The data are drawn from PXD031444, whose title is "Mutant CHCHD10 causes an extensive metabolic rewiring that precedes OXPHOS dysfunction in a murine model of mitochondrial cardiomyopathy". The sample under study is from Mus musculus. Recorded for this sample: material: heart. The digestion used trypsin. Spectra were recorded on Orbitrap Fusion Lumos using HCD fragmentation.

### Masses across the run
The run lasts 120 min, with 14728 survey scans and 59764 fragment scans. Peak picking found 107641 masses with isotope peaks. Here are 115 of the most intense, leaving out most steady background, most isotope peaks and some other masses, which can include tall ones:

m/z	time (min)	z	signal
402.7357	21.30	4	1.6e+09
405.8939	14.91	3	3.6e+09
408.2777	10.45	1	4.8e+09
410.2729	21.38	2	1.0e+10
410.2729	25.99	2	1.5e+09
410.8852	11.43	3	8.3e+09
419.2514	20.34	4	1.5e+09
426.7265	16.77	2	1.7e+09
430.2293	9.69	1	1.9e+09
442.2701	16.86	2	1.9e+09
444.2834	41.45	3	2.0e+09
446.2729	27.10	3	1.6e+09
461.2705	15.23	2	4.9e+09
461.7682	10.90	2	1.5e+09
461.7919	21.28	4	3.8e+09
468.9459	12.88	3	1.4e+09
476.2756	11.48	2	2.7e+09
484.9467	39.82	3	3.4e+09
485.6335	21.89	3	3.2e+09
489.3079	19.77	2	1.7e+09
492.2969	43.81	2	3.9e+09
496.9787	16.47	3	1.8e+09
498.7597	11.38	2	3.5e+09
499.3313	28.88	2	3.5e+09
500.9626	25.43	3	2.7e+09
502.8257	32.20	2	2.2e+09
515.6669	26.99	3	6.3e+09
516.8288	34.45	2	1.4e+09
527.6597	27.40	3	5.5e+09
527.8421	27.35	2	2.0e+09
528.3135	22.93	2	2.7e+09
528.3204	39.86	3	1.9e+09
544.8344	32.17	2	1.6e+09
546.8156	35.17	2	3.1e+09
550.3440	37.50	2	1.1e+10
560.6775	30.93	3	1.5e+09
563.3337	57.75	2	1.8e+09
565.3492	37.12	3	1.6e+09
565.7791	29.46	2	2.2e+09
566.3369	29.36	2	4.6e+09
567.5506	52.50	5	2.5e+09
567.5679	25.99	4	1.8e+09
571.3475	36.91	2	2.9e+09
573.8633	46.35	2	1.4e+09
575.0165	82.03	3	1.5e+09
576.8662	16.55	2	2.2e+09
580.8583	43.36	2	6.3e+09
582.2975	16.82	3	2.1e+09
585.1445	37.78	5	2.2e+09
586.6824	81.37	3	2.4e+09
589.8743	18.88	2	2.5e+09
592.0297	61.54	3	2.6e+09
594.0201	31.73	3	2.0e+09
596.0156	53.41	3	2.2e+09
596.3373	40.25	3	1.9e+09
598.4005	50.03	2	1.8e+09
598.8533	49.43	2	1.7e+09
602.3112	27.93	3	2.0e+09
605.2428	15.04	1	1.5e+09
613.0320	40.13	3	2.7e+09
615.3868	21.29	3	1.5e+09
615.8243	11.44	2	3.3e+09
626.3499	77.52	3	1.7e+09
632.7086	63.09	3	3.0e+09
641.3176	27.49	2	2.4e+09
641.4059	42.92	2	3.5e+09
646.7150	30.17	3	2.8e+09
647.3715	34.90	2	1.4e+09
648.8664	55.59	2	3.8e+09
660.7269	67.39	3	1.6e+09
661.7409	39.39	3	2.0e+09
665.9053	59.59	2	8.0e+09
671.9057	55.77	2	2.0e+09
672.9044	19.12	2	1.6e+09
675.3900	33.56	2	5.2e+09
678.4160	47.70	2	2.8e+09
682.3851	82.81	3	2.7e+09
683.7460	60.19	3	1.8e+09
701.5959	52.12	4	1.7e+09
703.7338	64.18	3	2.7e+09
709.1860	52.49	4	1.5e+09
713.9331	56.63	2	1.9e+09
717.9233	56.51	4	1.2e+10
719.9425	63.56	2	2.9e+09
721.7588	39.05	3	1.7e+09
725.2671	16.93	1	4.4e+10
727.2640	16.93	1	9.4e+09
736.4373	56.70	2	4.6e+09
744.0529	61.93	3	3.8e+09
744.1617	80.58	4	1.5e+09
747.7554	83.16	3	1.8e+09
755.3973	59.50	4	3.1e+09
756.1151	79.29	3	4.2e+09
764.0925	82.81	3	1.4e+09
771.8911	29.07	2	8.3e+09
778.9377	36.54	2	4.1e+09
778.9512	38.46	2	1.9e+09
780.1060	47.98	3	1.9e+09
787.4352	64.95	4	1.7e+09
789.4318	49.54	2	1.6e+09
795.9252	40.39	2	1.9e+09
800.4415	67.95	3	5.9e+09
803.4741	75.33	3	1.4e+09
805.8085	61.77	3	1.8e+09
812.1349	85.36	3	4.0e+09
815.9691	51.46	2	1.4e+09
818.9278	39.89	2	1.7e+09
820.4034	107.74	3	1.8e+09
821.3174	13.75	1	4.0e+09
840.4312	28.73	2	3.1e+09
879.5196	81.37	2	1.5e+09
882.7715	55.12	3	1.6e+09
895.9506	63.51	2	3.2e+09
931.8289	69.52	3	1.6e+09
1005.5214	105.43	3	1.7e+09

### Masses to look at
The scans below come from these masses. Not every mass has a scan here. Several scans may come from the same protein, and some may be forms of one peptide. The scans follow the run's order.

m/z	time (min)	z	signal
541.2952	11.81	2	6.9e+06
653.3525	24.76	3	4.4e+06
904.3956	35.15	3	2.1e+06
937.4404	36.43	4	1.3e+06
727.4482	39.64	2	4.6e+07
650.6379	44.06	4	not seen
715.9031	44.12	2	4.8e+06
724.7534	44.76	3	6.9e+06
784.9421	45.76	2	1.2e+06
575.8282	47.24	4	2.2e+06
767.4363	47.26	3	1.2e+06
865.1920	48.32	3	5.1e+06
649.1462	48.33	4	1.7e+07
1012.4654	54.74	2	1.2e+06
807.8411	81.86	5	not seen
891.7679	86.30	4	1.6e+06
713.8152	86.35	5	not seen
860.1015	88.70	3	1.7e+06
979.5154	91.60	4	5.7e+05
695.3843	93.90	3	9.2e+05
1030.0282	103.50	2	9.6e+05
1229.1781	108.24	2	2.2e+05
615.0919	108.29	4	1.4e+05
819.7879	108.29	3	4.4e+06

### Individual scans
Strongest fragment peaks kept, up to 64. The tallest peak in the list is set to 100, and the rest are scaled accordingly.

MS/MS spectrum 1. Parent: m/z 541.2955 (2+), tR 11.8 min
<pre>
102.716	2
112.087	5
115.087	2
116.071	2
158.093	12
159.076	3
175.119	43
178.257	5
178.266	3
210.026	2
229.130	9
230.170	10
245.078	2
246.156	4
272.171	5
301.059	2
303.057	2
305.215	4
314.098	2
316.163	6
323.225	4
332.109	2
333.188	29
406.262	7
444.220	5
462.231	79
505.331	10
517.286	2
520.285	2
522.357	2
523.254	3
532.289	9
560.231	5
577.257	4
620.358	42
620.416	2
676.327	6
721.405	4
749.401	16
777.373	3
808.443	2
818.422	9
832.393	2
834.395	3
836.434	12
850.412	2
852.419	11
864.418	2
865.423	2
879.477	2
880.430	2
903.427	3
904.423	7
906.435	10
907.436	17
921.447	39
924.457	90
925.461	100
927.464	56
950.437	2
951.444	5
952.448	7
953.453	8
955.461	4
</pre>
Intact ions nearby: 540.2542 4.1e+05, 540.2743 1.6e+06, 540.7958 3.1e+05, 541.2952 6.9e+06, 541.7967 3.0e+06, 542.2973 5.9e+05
Top hit: (tmtpro)-TVDESAR (prob. 99%)
From: Protein PALS2 (Pals2, Q9JLB0)
Interpreted peaks: 112.087 immonium R-NH3, 158.093 y1-NH3, 159.076 int(SA), 175.119 y1, 229.130 y2-NH3, 245.078 int(DE), 246.156 y2, 305.215 whole tag, 314.098 int(DES-H2O), 316.163 y3-NH3, 332.109 int(DES), 333.188 y3, 406.262 b1, 444.220 y4-H2O, 462.231 y4, 505.331 b2, 532.289 precursor-H2O^2, 560.231 y5-NH3, 577.257 y5, 620.358 b3, 676.327 y6, 721.405 a4, 749.401 b4, 808.443 a5, 818.422 b5-H2O, 836.434 b5

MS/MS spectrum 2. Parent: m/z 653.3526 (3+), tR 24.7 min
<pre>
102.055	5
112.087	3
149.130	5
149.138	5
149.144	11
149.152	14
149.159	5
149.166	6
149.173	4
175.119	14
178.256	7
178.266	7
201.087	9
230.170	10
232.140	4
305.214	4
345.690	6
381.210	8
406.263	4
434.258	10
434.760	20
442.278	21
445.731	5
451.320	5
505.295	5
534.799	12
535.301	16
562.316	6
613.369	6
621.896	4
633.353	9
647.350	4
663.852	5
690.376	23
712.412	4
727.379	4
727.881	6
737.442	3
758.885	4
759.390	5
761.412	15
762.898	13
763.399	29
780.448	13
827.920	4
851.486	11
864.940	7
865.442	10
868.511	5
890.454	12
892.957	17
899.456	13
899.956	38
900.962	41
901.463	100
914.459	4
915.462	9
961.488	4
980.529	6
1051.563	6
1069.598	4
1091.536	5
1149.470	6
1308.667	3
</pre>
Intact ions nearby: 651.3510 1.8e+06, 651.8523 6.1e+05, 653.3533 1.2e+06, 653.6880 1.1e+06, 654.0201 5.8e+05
Top hit: (tmtpro)-EAGAGAEAEAGAARPLGR (prob. 99%)
From: Nuclear protein localization protein 4 homolog (Nploc4, A0A991EQV5)
Interpreted peaks: 102.055 immonium E, 112.087 immonium R-NH3, 175.119 y1, 232.140 y2, 305.214 whole tag, 406.263 a1, 434.258 b1, 434.760 y9^2, 442.278 y4, 505.295 b2, 534.799 y11^2, 535.301 y11^2+i, 562.316 b3, 633.353 b4, 647.350 precursor-H2O^3, 690.376 b5, 727.379 y16^2, 727.881 y16^2+i, 758.885 b14^2, 759.390 b14^2+i, 761.412 b6, 762.898 y17^2, 780.448 y8-NH3, 851.486 y9-NH3, 868.511 y9, 890.454 b7, 961.488 b8, 980.529 y10-NH3, 1051.563 y11-NH3, 1308.667 y14-NH3

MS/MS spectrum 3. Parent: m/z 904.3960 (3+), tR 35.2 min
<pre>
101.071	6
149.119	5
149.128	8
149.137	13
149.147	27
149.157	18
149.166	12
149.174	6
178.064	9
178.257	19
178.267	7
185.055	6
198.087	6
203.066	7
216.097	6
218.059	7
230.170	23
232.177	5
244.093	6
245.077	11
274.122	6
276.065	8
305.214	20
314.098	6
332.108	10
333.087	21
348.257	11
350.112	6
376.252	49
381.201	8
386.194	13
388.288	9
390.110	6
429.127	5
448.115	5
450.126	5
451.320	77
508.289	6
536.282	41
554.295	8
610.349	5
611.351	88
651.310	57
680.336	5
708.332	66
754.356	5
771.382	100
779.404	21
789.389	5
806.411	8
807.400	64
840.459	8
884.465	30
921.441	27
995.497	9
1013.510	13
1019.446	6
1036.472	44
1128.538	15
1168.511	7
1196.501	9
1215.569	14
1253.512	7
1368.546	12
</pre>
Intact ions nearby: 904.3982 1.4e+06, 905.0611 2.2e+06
Top hit: (tmtpro)-AC(cam)N(deam)GVNDC(cam)GDQSDELC(cam)C(cam)K(tmtpro) (prob. 99%)
From: Complement factor I (Cfi, Q61129)
Interpreted peaks: 101.071 immonium Q, 185.055 int(SD-H2O), 198.087 int(QS-H2O), 203.066 int(SD), 216.097 int(QS), 218.059 int(C(cam)G), 244.093 int(DQ), 245.077 int(DE), 274.122 int(LC(cam)), 276.065 int(C(cam)N(deam)), 305.214 whole tag, 314.098 int(SDE-H2O), 332.108 int(SDE), 333.087 int(C(cam)N(deam)G), 348.257 a1, 376.252 b1, 386.194 y3^2, 390.110 int(NDC(cam)), 448.115 int(DC(cam)GD), 451.320 y1, 508.289 a2, 536.282 b2, 611.351 y2, 651.310 b3, 680.336 a4, 708.332 b4, 754.356 y3-NH3, 771.382 y3, 779.404 a5, 789.389 b5-H2O, 807.400 b5, 884.465 y4, 921.441 b6, 995.497 y5-H2O, 1013.510 y5, 1019.446 b7-NH3, 1036.472 b7, 1128.538 y6, 1168.511 a8, 1196.501 b8, 1215.569 y7, 1253.512 b9, 1368.546 b10

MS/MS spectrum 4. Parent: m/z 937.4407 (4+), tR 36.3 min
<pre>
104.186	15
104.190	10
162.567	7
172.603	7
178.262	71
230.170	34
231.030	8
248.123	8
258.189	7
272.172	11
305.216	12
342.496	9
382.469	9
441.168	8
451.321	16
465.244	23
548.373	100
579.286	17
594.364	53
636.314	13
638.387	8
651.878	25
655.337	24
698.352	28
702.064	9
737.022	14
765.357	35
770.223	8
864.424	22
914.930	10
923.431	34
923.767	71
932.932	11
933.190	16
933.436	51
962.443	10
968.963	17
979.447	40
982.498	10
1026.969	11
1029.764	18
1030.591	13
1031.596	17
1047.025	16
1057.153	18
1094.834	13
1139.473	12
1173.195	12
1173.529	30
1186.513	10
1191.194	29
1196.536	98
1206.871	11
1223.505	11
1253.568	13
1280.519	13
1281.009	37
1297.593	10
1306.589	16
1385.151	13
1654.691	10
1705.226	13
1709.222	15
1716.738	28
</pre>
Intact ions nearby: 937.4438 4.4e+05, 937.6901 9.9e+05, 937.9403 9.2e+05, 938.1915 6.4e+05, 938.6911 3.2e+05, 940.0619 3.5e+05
Top hit: (tmtpro)-C(cam)NGEVDC(cam)ITGEDESRC(cam)EEDRQQNIPK(tmtpro) (prob. 99%)
From: Complement factor I (Cfi, Q61129)
Interpreted peaks: 305.216 whole tag, 451.321 y1, 465.244 b1, 548.373 y2, 579.286 b2, 594.364 y7^2, 636.314 b3, 651.878 y8^2, 655.337 y13^3, 698.352 y14^3, 765.357 b4, 864.424 b5, 923.431 y20^3, 923.767 y20^3+i, 932.932 precursor-H2O^4, 933.190 precursor-NH3^4, 933.436 precursor-NH3^4+i, 979.447 b6, 982.498 y13^2, 1047.025 y14^2, 1094.834 y25^3, 1139.473 b7, 1280.519 b19^2, 1654.691 b12

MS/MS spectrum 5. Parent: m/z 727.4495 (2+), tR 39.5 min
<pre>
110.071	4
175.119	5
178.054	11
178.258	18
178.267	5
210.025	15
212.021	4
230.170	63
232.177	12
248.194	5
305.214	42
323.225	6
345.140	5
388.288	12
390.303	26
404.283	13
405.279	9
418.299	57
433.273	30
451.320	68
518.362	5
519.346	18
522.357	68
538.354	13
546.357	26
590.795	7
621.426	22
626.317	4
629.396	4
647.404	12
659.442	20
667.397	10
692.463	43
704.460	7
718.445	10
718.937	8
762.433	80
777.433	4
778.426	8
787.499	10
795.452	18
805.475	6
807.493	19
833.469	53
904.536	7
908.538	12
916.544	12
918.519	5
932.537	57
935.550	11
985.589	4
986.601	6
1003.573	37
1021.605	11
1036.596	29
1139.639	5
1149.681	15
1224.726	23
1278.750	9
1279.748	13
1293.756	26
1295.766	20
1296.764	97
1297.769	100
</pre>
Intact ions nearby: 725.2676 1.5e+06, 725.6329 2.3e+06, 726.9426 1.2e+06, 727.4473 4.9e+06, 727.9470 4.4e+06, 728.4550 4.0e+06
Top hit: (tmtpro)-LTQDAVAK(tmtpro) (prob. 99%)
From: RNA transcription, translation and transport factor protein (RTRAF, Q9CQE8)
Interpreted peaks: 305.214 whole tag, 345.140 int(TQD), 390.303 a1, 418.299 b1, 451.320 y1, 519.346 b2, 522.357 y2, 621.426 y3, 629.396 b3-H2O, 647.404 b3, 692.463 y4, 718.445 precursor-H2O^2, 718.937 precursor-NH3^2, 762.433 b4, 805.475 a5, 807.493 y5, 833.469 b5, 918.519 y6-NH3, 932.537 b6, 935.550 y6, 1003.573 b7, 1036.596 y7

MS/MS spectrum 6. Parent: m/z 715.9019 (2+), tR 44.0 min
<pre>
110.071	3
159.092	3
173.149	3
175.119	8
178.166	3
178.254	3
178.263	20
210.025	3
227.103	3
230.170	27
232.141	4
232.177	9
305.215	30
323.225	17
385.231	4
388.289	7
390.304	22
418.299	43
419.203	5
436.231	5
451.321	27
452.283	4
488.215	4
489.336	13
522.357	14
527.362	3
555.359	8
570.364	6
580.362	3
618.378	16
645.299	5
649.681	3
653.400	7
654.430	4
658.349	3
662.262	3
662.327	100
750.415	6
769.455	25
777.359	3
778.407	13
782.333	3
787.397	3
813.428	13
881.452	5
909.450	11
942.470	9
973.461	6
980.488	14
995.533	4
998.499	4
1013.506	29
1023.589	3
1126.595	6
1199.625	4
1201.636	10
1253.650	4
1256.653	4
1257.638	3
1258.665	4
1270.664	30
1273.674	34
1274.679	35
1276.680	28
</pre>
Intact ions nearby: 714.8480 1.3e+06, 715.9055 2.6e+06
Top hit: (tmtpro)-IAEC(cam)MAK(tmtpro) (prob. 99%)
From: Large ribosomal subunit protein mL64 (Gadd45gip1, Q9CR59)
Interpreted peaks: 305.215 whole tag, 390.304 a1, 418.299 b1, 451.321 y1, 489.336 b2, 522.357 y2, 618.378 b3, 653.400 y3, 750.415 a4, 778.407 b4, 813.428 y4, 881.452 a5, 909.450 b5, 942.470 y5, 980.488 b6, 1013.506 y6
Probable co-eluting peptide: (tmtpro)-LHVDPENFR/2 at m/z 715.89, with 175.119 y1, 436.231 y3, 555.359 b2, 654.430 b3, 662.327 y5, 769.455 b4, 1256.653 b8

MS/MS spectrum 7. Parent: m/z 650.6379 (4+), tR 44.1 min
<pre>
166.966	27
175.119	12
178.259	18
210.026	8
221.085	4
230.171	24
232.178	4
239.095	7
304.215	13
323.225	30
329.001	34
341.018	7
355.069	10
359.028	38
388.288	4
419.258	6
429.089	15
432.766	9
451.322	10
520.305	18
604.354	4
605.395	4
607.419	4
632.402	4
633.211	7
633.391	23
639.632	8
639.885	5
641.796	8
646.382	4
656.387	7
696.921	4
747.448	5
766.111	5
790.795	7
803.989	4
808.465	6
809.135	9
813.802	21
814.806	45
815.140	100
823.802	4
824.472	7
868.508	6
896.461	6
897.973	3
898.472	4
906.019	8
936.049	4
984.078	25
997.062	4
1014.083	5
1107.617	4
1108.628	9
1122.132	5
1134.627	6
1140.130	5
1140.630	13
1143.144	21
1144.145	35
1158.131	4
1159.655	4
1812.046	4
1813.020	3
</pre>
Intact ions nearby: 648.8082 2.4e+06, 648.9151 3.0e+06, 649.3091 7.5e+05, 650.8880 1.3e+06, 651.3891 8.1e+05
Top hit: (tmtpro)-NTLPTK(tmtpro)ETIEQEK(tmtpro)R (prob. 99%)
From: Thymosin beta-10 (Tmsb10, Q6ZWY8)
Interpreted peaks: 175.119 y1, 304.215 y2^2, 419.258 b1, 432.766 y4^2, 520.305 b2, 604.354 y7^2, 605.395 a3, 607.419 y2, 632.402 b6^2, 633.391 b3, 646.382 precursor-NH3^4, 656.387 y11^3, 696.921 b7^2, 747.448 b8^2, 803.989 b9^2, 868.508 b10^2, 984.078 y11^2, 997.062 b12^2

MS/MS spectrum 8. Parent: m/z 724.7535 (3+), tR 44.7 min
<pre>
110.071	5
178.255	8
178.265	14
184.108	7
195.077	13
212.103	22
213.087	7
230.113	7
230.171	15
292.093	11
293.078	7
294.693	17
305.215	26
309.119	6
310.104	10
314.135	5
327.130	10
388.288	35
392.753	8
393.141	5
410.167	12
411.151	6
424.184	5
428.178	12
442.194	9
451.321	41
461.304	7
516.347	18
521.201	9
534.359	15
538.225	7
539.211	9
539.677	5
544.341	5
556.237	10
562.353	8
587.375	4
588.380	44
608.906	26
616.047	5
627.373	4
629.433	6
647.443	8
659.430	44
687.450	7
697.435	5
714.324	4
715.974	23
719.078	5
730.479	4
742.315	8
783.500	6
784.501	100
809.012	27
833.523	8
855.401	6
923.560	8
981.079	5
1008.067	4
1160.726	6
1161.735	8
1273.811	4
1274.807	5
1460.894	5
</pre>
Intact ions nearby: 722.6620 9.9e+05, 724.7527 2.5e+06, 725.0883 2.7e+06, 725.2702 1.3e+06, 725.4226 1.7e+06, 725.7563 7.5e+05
Top hit: NPDTQWITK(tmtpro)PVHK(tmtpro) (prob. 99%)
From: Large ribosomal subunit protein eL15 (Rpl15, Q9CZM2)
Interpreted peaks: 110.071 immonium H, 184.108 a2, 195.077 b2-NH3, 212.103 b2, 213.087 int(PD), 230.113 int(TQ), 294.693 y2^2, 305.215 whole tag, 309.119 b3-H2O, 310.104 b3-NH3, 314.135 int(PDT), 327.130 b3, 392.753 y4^2, 410.167 b4-H2O, 411.151 b4-NH3, 428.178 b4, 442.194 int(PDTQ), 451.321 y1, 516.347 int(TK(tmtpro)-H2O), 534.359 int(TK(tmtpro)), 538.225 b5-H2O, 539.211 b5-NH3, 556.237 b5, 588.380 y2, 608.906 y5^2, 616.047 y10^3, 629.433 int(K(tmtpro)PV), 647.443 int(ITK(tmtpro)), 659.430 y6^2, 687.450 y3, 714.324 a6, 715.974 y7^2, 719.078 precursor-NH3^3, 730.479 int(TK(tmtpro)PV), 742.315 b6, 784.501 y4, 809.012 y8^2, 833.523 int(WITK(tmtpro)), 855.401 b7, 923.560 y10^2, 981.079 y11^2

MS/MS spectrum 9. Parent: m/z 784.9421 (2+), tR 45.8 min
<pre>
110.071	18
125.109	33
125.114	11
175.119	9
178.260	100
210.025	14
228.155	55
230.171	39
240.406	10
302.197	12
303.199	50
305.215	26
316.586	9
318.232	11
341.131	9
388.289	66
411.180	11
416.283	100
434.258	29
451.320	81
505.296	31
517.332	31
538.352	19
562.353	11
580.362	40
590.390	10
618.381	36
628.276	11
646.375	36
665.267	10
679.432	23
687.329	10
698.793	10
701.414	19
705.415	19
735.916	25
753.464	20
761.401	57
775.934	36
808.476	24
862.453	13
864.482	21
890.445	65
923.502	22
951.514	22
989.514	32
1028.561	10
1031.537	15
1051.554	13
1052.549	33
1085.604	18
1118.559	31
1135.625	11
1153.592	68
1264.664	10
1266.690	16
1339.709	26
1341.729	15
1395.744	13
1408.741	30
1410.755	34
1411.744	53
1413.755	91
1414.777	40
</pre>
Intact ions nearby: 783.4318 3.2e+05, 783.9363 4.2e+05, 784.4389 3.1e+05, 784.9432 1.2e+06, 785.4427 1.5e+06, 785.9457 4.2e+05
Top hit: (tmtpro)-EAISYYSK(tmtpro) (prob. 90%)
From: Trafficking protein particle complex subunit 9 (Trappc9, Q3U0M1)
Interpreted peaks: 305.215 whole tag, 434.258 b1, 451.320 y1, 505.296 b2, 538.352 y2, 590.390 a3, 618.381 b3, 701.414 y3, 705.415 b4, 775.934 precursor-H2O^2, 864.482 y4, 951.514 y5, 1031.537 b6, 1118.559 b7, 1135.625 y7

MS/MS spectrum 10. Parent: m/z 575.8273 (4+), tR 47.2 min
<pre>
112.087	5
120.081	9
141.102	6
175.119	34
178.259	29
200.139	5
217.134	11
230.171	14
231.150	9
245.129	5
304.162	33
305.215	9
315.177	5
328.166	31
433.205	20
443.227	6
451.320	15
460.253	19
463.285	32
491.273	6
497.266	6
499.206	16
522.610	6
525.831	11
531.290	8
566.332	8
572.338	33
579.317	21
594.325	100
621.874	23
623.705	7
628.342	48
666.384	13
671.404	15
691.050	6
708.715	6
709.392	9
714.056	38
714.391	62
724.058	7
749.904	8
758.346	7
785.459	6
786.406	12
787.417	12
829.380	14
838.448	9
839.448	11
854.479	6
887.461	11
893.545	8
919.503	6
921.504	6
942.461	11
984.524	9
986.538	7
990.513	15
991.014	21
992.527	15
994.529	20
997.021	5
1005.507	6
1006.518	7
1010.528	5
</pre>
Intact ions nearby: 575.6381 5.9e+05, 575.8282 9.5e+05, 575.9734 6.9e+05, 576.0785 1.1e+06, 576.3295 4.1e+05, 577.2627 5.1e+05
Top hit: (tmtpro)-K(tmtpro)FSGDVVLAARDEER (prob. 90%)
From: Carbonyl reductase [NADPH] 1 (Cbr1, P48758)
Interpreted peaks: 112.087 immonium R-NH3, 120.081 immonium F, 175.119 y1, 304.162 y2, 305.215 whole tag, 433.205 y3, 572.338 b5^2, 579.317 y10^2, 621.874 b6^2, 666.384 b13^3, 671.404 b7^2, 709.392 b14^3, 758.346 y6-NH3, 829.380 y7-NH3, 942.461 y8-NH3

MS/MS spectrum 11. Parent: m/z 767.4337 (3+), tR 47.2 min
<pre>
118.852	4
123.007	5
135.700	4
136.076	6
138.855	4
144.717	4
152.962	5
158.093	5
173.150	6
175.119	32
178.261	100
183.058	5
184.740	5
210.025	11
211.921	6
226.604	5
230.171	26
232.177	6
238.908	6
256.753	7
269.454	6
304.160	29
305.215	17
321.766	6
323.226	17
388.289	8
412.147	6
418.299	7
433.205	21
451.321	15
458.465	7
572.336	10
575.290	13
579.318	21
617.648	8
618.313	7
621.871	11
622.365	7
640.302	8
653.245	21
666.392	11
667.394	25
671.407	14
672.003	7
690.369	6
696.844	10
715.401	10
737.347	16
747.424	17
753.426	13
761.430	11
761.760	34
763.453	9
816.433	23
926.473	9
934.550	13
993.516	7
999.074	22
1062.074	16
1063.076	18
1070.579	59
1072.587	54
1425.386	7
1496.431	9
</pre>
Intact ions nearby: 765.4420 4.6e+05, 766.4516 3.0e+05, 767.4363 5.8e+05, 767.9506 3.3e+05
Same neutral mass as scan 10, at another charge and at about the same time. Recurring here: that scan's b5^2, b6^2, b7^2, y1, y2, y3 and y10^2.
Top hit: (tmtpro)-K(tmtpro)FSGDVVLAARDEER (prob. 99%)
From: Carbonyl reductase [NADPH] 1 (Cbr1, P48758)
Interpreted peaks: 158.093 y1-NH3, 175.119 y1, 304.160 y2, 305.215 whole tag, 433.205 y3, 572.336 b5^2, 579.318 y10^2, 621.871 b6^2, 671.407 b7^2, 761.430 precursor-H2O^3, 761.760 precursor-NH3^3, 934.550 b12^2, 999.074 b13^2

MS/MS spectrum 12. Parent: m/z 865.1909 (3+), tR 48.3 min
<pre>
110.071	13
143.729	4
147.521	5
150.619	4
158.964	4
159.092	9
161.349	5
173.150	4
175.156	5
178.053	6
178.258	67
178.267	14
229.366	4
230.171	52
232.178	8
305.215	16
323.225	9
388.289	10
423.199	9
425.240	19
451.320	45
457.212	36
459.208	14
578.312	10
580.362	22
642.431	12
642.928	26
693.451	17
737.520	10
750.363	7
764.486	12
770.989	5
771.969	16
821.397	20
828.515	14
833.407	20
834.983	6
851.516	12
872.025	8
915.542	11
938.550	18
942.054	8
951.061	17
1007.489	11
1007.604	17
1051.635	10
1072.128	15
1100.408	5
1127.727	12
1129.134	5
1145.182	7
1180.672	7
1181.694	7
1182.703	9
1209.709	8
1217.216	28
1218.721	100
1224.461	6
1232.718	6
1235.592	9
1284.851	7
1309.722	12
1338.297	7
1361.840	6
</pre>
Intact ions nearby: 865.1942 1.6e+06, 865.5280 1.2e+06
Top hit: (tmtpro)-K(tmtpro)K(tmtpro)DEELSSALEK(tmtpro) (prob. 99%)
From: Tumor susceptibility gene 101 protein (Tsg101, Q61187)
Interpreted peaks: 305.215 whole tag, 451.320 y1, 459.208 int(EELS), 580.362 y2, 642.928 b3^2, 693.451 y3, 737.520 b1, 764.486 y4, 771.969 b5^2, 828.515 b6^2, 851.516 y5, 872.025 b7^2, 915.542 b8^2, 938.550 y6, 942.054 b9-H2O^2, 951.061 b9^2, 1007.604 b10^2, 1051.635 y7, 1072.128 b11^2, 1180.672 y8, 1284.851 b3, 1309.722 y9

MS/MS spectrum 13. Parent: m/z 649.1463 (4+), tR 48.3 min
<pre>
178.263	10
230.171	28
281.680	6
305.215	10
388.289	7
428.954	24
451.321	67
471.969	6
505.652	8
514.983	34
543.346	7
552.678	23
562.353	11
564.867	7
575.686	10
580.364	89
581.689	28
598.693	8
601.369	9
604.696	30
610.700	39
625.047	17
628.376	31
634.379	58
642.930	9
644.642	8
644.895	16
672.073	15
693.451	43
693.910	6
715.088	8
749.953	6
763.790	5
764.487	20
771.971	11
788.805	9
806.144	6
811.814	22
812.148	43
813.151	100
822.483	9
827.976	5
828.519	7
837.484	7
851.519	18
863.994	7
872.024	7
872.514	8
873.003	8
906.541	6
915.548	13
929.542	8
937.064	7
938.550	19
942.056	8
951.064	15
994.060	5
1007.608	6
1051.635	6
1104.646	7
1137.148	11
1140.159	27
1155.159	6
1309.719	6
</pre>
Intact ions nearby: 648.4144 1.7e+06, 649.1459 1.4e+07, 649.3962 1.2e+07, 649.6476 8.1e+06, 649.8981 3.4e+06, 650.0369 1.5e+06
The same neutral mass as scan 12, at another charge and at about the same time. Shared peaks include scan 12's y1, y2, y3, y4, y5, y6, y7 and y9.
Top hit: (tmtpro)-K(tmtpro)K(tmtpro)DEELSSALEK(tmtpro) (prob. 99%)
From: Tumor susceptibility gene 101 protein (Tsg101, Q61187)
Interpreted peaks: 281.680 y2-H2O^2, 305.215 whole tag, 428.954 b3^3, 451.321 y1, 471.969 b4^3, 514.983 b5^3, 552.678 b6^3, 562.353 y2-H2O, 580.364 y2, 581.689 b7^3, 610.700 b8^3, 634.379 b9^3, 642.930 b3^2, 644.642 precursor-H2O^4, 644.895 precursor-NH3^4, 672.073 b10^3, 693.451 y3, 715.088 b11^3, 764.487 y4, 771.971 b5^2, 828.519 b6^2, 851.519 y5, 872.024 b7^2, 906.541 b8-H2O^2, 915.548 b8^2, 938.550 y6, 942.056 b9-H2O^2, 951.064 b9^2, 1007.608 b10^2, 1051.635 y7, 1309.719 y9

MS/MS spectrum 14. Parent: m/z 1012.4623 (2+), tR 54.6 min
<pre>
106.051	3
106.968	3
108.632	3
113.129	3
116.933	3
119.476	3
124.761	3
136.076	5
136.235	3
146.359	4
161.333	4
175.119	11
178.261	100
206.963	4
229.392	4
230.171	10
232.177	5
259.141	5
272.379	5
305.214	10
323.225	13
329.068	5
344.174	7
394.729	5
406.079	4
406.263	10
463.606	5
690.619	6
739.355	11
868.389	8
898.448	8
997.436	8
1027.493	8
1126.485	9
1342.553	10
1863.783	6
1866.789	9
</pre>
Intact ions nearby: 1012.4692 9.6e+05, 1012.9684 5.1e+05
Top hit: (tmtpro)-TFESEEEETNYWR (prob. 99%)
From: Nuclear distribution protein nudE homolog 1 (Nde1, Q9CZA6)
Interpreted peaks: 136.076 immonium Y, 175.119 y1, 305.214 whole tag, 344.174 y2-NH3, 406.263 b1, 739.355 y5, 868.389 y6, 898.448 b5, 997.436 y7, 1027.493 b6, 1126.485 y8, 1342.553 y10

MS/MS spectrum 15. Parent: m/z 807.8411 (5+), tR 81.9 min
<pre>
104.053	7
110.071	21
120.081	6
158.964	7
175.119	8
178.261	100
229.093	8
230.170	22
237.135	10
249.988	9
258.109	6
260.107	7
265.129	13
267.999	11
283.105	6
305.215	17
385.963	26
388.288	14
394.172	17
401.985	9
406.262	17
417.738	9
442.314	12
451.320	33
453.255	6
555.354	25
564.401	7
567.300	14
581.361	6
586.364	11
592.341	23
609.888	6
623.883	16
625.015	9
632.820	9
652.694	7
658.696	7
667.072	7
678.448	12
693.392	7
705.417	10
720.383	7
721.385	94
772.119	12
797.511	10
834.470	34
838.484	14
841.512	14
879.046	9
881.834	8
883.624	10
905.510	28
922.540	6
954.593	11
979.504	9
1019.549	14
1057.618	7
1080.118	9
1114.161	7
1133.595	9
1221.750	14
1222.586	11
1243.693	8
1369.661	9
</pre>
Top hit: (tmtpro)-TWELANNMQEAQSIDEIYK(tmtpro)YDK(tmtpro)K(tmtpro) picked at isotope +1 (prob. 95%)
From: COP9 signalosome complex subunit 5 (Cops5, O35864)
Interpreted peaks: 104.053 immonium M, 229.093 int(NN), 258.109 int(QE), 260.107 int(MQ), 305.215 whole tag, 406.262 b1, 442.314 y2^2, 451.320 y1, 581.361 y4^2, 586.364 y6^3, 592.341 b2, 667.072 y8^3, 693.392 a3, 705.417 y9^3, 721.385 b3, 772.119 y11^3, 797.511 y5^2, 834.470 b4, 838.484 y13^3, 879.046 y6^2, 883.624 y2, 905.510 b5, 1019.549 b6, 1057.618 y9^2, 1114.161 y10^2, 1133.595 b7

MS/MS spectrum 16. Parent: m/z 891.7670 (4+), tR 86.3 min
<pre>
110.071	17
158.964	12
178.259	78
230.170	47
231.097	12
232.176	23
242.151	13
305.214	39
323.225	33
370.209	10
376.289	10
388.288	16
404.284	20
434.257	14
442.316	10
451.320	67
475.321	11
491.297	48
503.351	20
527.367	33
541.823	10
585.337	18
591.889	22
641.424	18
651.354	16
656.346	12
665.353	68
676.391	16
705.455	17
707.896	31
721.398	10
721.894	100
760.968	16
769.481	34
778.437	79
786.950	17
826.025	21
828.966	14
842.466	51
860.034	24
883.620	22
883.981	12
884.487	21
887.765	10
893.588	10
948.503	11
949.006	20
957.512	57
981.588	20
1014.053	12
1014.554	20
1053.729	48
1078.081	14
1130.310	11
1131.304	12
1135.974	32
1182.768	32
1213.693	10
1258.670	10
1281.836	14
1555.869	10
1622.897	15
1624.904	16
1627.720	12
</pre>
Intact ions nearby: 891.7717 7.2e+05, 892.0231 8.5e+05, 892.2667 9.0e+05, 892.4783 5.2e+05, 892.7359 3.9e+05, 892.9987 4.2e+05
Top hit: (tmtpro)-EK(tmtpro)DTSC(cam)LLQTELQQVEGLK(tmtpro)K(tmtpro) (prob. 99%)
From: RUN and FYVE domain-containing protein 1 (Rufy1, Q8BIJ7)
Interpreted peaks: 231.097 int(TE), 242.151 int(LQ), 305.214 whole tag, 370.209 int(LQQ), 434.257 b1, 442.316 y2^2, 451.320 y1, 491.297 b3^2, 527.367 y4^2, 541.823 b4^2, 585.337 b5^2, 591.889 y5^2, 641.424 y6^2, 656.346 b6-H2O^2, 665.353 b6^2, 705.455 y7^2, 721.894 b7^2, 760.968 y8-NH3^2, 769.481 y8^2, 778.437 b8^2, 826.025 y9^2, 842.466 b9^2, 883.620 y2, 883.981 b10-H2O^2, 884.487 b10-H2O^2+i, 948.503 b11-H2O^2, 949.006 b11-NH3^2, 957.512 b11^2, 981.588 b3, 1014.053 b12^2, 1014.554 b12^2+i, 1053.729 y4, 1078.081 b13^2, 1182.768 y5, 1281.836 y6, 1555.869 b8

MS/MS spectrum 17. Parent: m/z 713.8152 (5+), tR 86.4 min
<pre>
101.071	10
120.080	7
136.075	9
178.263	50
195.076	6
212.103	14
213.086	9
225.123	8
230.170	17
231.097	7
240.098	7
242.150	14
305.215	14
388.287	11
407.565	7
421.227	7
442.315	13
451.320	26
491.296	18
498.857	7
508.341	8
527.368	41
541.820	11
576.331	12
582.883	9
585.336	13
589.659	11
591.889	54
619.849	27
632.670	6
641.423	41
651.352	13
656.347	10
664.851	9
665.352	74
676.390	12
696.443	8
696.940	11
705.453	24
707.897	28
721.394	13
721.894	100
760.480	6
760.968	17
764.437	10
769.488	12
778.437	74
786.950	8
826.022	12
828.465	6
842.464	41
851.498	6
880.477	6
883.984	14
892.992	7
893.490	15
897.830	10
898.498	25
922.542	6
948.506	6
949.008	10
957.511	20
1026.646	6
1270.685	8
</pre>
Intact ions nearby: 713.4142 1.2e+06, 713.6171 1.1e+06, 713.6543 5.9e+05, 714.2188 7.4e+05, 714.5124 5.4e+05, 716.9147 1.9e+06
Top hit: (tmtpro)-EK(tmtpro)DTSC(cam)LLQTELQQVEGLK(tmtpro)K(tmtpro) picked at isotope +1 (prob. 98%)
From: RUN and FYVE domain-containing protein 1 (Rufy1, Q8BIJ7)
Interpreted peaks: 101.071 immonium Q, 213.086 int(TE-H2O), 231.097 int(TE), 242.150 int(LQ), 305.215 whole tag, 442.315 y2^2, 451.320 y1, 491.296 b3^2, 498.857 y3^2, 527.368 y4^2, 541.820 b4^2, 576.331 b5-H2O^2, 582.883 y5-H2O^2, 585.336 b5^2, 591.889 y5^2, 641.423 y6^2, 656.347 b6-H2O^2, 665.352 b6^2, 696.443 y7-H2O^2, 696.940 y7-NH3^2, 705.453 y7^2, 721.894 b7^2, 760.480 y8-H2O^2, 760.968 y8-NH3^2, 769.488 y8^2, 778.437 b8^2, 826.022 y9^2, 842.464 b9^2, 883.984 b10-H2O^2, 892.992 b10^2, 893.490 b10^2+i, 948.506 b11-H2O^2, 949.008 b11-H2O^2+i, 957.511 b11^2

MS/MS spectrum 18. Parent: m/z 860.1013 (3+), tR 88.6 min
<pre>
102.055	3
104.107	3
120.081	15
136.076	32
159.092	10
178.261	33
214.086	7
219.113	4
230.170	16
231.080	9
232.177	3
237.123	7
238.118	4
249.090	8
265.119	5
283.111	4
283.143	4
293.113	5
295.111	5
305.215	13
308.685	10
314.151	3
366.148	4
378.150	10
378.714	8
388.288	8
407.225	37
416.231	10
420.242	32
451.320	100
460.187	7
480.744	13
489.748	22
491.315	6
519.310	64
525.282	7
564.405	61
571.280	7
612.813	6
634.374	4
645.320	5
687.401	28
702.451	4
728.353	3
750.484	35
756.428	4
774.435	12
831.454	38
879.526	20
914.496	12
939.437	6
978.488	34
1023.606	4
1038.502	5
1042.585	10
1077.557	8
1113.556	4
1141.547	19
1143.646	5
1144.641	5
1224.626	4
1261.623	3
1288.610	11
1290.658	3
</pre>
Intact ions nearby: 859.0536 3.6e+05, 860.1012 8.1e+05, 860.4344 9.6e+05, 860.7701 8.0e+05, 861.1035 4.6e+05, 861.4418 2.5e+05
Top hit: (tmtpro)-DVPASGM(ox)YFM(ox)TYEWLK(tmtpro) (prob. 99%)
From: Mitochondrial carnitine/acylcarnitine carrier protein (Slc25a20, Q9Z2Z6)
Interpreted peaks: 102.055 immonium E, 120.081 immonium F, 136.076 immonium Y, 159.092 immonium W, 231.080 int(M(ox)T-H2O), 237.123 int(TY-CO), 249.090 int(M(ox)T), 265.119 int(TY), 293.113 int(YE), 295.111 int(FM(ox)), 305.215 whole tag, 420.242 b1, 451.320 y1, 460.187 int(PASGM(ox)), 491.315 a2, 519.310 b2, 564.405 y2, 687.401 b4, 750.484 y3, 756.428 b5-H2O, 774.435 b5, 831.454 b6, 879.526 y4, 914.496 b7-CH4SO, 978.488 b7, 1042.585 y5, 1077.557 b8-CH4SO, 1113.556 a8, 1141.547 b8, 1143.646 y6, 1144.641 y6+i, 1224.626 b9-CH4SO, 1288.610 b9

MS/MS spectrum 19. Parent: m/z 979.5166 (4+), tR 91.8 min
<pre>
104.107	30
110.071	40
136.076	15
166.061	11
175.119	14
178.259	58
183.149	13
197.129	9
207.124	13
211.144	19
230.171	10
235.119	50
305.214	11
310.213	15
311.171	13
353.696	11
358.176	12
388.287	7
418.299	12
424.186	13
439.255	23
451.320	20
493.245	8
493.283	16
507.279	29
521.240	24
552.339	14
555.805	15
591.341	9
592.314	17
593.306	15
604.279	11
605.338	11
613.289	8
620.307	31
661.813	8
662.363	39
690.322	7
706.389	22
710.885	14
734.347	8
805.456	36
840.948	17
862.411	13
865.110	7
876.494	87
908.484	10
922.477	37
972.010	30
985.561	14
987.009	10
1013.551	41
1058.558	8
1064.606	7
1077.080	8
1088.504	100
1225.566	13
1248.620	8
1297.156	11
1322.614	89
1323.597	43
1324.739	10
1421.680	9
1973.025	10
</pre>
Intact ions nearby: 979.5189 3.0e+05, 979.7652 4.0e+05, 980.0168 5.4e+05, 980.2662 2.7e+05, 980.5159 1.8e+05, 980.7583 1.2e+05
Top hit: (tmtpro)-QC(cam)IVAHPVNPPYYVPLVELVPHPETAPATMDR (prob. 98%)
From: Lambda-crystallin homolog (Cryl1, Q99KP3)
Interpreted peaks: 110.071 immonium H, 136.076 immonium Y, 175.119 y1, 183.149 int(PL-CO), 197.129 int(PV), 207.124 int(HP-CO), 211.144 int(PL), 235.119 int(HP), 305.214 whole tag, 310.213 int(VPL), 311.171 int(PVN), 358.176 int(PPY), 424.186 int(PYY), 439.255 int(PLVE), 507.279 b6^2, 521.240 int(PPYY), 552.339 int(PLVEL), 555.805 b7^2, 593.306 b2, 604.279 y11-H2O^2, 605.338 b8^2, 613.289 y11^2, 620.307 int(PPYYV), 661.813 y12^2, 662.363 b9^2, 690.322 y6, 706.389 b3, 710.885 b10^2, 805.456 b4, 840.948 b12^2, 862.411 y8, 876.494 b5, 922.477 b13^2, 972.010 b14^2, 985.561 a6, 987.009 y18^2, 1013.551 b6, 1077.080 b16^2, 1088.504 y10, 1225.566 y11, 1322.614 y12, 1421.680 y13, 1973.025 y18

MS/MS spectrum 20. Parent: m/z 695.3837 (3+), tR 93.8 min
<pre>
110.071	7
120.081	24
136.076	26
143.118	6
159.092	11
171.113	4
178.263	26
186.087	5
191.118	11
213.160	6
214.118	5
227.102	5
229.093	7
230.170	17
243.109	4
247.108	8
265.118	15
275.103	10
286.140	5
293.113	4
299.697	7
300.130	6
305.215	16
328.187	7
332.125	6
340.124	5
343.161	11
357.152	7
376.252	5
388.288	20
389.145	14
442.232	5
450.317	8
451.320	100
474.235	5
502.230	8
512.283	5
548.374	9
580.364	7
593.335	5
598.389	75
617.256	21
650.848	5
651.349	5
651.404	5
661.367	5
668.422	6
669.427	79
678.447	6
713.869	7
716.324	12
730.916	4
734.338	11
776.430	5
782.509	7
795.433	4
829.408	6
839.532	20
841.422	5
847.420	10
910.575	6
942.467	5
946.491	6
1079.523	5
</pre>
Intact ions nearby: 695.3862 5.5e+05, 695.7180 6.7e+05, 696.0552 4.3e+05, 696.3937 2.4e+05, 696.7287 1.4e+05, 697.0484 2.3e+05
Top hit: EYGGLDVLVNNAGIAFK(tmtpro) (prob. 99%)
From: Carbonyl reductase [NADPH] 1 (Cbr1, P48758)
Interpreted peaks: 120.081 immonium F, 136.076 immonium Y, 143.118 int(GL-CO), 171.113 int(GL), 186.087 int(NA), 213.160 int(VL), 214.118 int(VN), 229.093 int(NN), 243.109 int(NAG), 265.118 a2, 275.103 b2-H2O, 286.140 int(GLD), 293.113 b2, 299.697 y2^2, 300.130 int(NNA), 305.215 whole tag, 328.187 int(LDV), 332.125 b3-H2O, 343.161 int(GGLD), 357.152 int(NNAG), 389.145 b4-H2O, 451.320 y1, 502.230 b5-H2O, 598.389 y2, 617.256 b6-H2O, 669.427 y3, 716.324 b7-H2O, 734.338 b7, 782.509 y4, 829.408 b8-H2O, 839.532 y5, 847.420 b8, 910.575 y6, 946.491 b9

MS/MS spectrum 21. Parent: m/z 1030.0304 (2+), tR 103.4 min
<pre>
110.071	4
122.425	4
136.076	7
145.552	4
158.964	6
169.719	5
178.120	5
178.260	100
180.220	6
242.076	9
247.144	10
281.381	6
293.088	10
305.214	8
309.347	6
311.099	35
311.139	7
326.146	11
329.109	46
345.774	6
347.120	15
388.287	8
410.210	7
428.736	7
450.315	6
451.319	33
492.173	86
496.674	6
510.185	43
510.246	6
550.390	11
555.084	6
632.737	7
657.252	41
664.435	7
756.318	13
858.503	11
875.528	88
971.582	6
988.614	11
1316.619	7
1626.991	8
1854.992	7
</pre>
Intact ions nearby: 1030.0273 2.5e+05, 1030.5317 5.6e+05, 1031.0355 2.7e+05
Top hit: not identified

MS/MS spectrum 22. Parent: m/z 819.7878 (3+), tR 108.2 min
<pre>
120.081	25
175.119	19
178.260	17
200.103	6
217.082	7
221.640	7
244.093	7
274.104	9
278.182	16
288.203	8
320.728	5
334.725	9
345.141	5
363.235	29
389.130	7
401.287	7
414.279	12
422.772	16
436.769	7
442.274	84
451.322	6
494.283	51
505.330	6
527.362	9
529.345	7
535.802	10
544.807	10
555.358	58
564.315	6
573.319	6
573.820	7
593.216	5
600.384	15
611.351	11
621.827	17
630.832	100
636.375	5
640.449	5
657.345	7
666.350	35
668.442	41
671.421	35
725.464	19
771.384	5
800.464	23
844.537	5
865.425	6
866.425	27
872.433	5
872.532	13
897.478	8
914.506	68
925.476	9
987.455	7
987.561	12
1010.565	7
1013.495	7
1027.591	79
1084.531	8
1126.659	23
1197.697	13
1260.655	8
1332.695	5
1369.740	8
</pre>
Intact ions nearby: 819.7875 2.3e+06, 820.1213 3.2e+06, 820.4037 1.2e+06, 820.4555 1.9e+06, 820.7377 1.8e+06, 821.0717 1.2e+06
Top hit: (tmtpro)-HILGFDTGDAVLNEAAQILR (prob. 99%)
From: RNA transcription, translation and transport factor protein (RTRAF, Q9CQE8)
Interpreted peaks: 120.081 immonium F, 175.119 y1, 200.103 int(AQ), 217.082 int(DT), 221.640 b1^2, 244.093 int(NE), 274.104 int(DTG), 278.182 b2^2, 288.203 y2, 334.725 b3^2, 345.141 int(TGDA), 363.235 b4^2, 389.130 int(DTGD), 401.287 y3, 414.279 a1, 436.769 b5^2, 442.274 b1, 494.283 b6^2, 527.362 a2, 529.345 y4, 535.802 b7-H2O^2, 544.807 b7^2, 555.358 b2, 564.315 b8-H2O^2, 573.319 b8^2, 573.820 b8^2+i, 600.384 y5, 621.827 b9-H2O^2, 630.832 b9^2, 640.449 a3, 657.345 b10-H2O^2, 666.350 b10^2, 668.442 b3, 671.421 y6, 725.464 b4, 800.464 y7, 844.537 a5, 872.532 b5, 897.478 y8-NH3, 914.506 y8, 987.561 b6, 1010.565 y9-NH3, 1027.591 y9, 1126.659 y10, 1197.697 y11, 1260.655 b9, 1369.740 y13
Probable co-eluting peptide: (tmtpro)-TVMDDFAQFLDTC(cam)C(cam)K(tmtpro)/3 at m/z 820.40, with 451.322 y1, 505.330 b2, 611.351 y2, 636.375 b3, 771.384 y3, 866.425 b5, 872.433 y4, 987.455 y5, 1013.495 b6, 1084.531 b7

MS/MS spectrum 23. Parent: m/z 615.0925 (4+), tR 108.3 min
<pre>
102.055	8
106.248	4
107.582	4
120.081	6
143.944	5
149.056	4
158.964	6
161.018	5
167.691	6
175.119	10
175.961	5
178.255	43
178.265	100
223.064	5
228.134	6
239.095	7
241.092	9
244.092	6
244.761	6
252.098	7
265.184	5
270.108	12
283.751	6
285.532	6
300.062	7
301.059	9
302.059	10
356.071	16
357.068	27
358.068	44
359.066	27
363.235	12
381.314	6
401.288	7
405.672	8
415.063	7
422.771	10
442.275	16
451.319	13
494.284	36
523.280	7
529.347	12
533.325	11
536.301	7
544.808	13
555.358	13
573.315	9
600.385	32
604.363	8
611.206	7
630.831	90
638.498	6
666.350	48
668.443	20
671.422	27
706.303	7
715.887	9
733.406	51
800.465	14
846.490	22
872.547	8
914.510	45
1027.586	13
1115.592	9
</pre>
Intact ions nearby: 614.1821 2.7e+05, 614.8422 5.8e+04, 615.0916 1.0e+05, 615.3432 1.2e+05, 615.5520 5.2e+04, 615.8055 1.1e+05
The same neutral mass as scan 22, in a different charge state and at about the same time. Shared peaks include scan 22's y1, y3, y4, y5, y6, y7, y8 and y9.
Top hit: (tmtpro)-HILGFDTGDAVLNEAAQILR (prob. 99%)
From: RNA transcription, translation and transport factor protein (RTRAF, Q9CQE8)
Interpreted peaks: 102.055 immonium E, 120.081 immonium F, 175.119 y1, 228.134 int(LN), 244.092 int(NE), 363.235 b4^2, 401.288 y3, 442.275 b1, 494.284 b6^2, 529.347 y4, 544.808 b7^2, 555.358 b2, 573.315 b8^2, 600.385 y5, 630.831 b9^2, 666.350 b10^2, 668.443 b3, 671.422 y6, 715.887 b11^2, 800.465 y7, 914.510 y8, 1027.586 y9

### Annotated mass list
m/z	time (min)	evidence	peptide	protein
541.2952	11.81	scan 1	(tmtpro)-TVDESAR	Pals2
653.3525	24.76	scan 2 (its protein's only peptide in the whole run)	(tmtpro)-EAGAGAEAEAGAARPLGR	Nploc4 (rests on one peptide)
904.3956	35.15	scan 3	(tmtpro)-AC(cam)N(deam)GVNDC(cam)GDQSDELC(cam)C(cam)K(tmtpro)	Cfi
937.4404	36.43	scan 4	(tmtpro)-C(cam)NGEVDC(cam)ITGEDESRC(cam)EEDRQQNIPK(tmtpro)	Cfi
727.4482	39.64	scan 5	(tmtpro)-LTQDAVAK(tmtpro)	RTRAF
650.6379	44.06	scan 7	(tmtpro)-NTLPTK(tmtpro)ETIEQEK(tmtpro)R	Tmsb10
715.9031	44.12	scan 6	(tmtpro)-IAEC(cam)MAK(tmtpro)	Gadd45gip1
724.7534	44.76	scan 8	NPDTQWITK(tmtpro)PVHK(tmtpro)	Rpl15
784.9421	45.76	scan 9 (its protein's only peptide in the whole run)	(tmtpro)-EAISYYSK(tmtpro)	Trappc9 (rests on one peptide)
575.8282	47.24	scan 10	(tmtpro)-K(tmtpro)FSGDVVLAARDEER	Cbr1
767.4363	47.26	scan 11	(tmtpro)-K(tmtpro)FSGDVVLAARDEER	Cbr1
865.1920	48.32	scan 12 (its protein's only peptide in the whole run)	(tmtpro)-K(tmtpro)K(tmtpro)DEELSSALEK(tmtpro)	Tsg101 (rests on one peptide)
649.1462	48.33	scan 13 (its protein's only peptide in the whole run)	(tmtpro)-K(tmtpro)K(tmtpro)DEELSSALEK(tmtpro)	Tsg101 (rests on one peptide)
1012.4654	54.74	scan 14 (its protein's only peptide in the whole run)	(tmtpro)-TFESEEEETNYWR	Nde1 (rests on one peptide)
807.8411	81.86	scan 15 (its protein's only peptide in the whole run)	(tmtpro)-TWELANNMQEAQSIDEIYK(tmtpro)YDK(tmtpro)K(tmtpro) picked at isotope +1	Cops5 (rests on one peptide)
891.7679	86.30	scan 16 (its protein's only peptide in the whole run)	(tmtpro)-EK(tmtpro)DTSC(cam)LLQTELQQVEGLK(tmtpro)K(tmtpro)	Rufy1 (rests on one peptide)
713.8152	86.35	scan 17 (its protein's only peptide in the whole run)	(tmtpro)-EK(tmtpro)DTSC(cam)LLQTELQQVEGLK(tmtpro)K(tmtpro) picked at isotope +1	Rufy1 (rests on one peptide)
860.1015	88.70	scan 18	(tmtpro)-DVPASGM(ox)YFM(ox)TYEWLK(tmtpro)	Slc25a20
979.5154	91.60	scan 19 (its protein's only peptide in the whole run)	(tmtpro)-QC(cam)IVAHPVNPPYYVPLVELVPHPETAPATMDR	Cryl1 (rests on one peptide)
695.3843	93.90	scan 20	EYGGLDVLVNNAGIAFK(tmtpro)	Cbr1
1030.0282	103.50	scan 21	no label	-
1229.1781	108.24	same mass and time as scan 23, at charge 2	(tmtpro)-HILGFDTGDAVLNEAAQILR	RTRAF
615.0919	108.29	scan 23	(tmtpro)-HILGFDTGDAVLNEAAQILR	RTRAF
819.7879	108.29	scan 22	(tmtpro)-HILGFDTGDAVLNEAAQILR	RTRAF

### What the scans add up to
- Scans 3 and 4: 2 peptides of Complement factor I (Cfi, Q61129). These scans cover residues 245-262 and 283-308 of its 603 residues.
- Scans 5, 22 and 23: 2 peptides of RNA transcription, translation and transport factor protein (RTRAF, Q9CQE8). These scans cover residues 164-171 and 186-205 of its 244 residues.
- Scans 10, 11 and 20: 2 peptides of Carbonyl reductase [NADPH] 1 (Cbr1, P48758). These scans cover residues 28-42 and 80-96 of its 277 residues.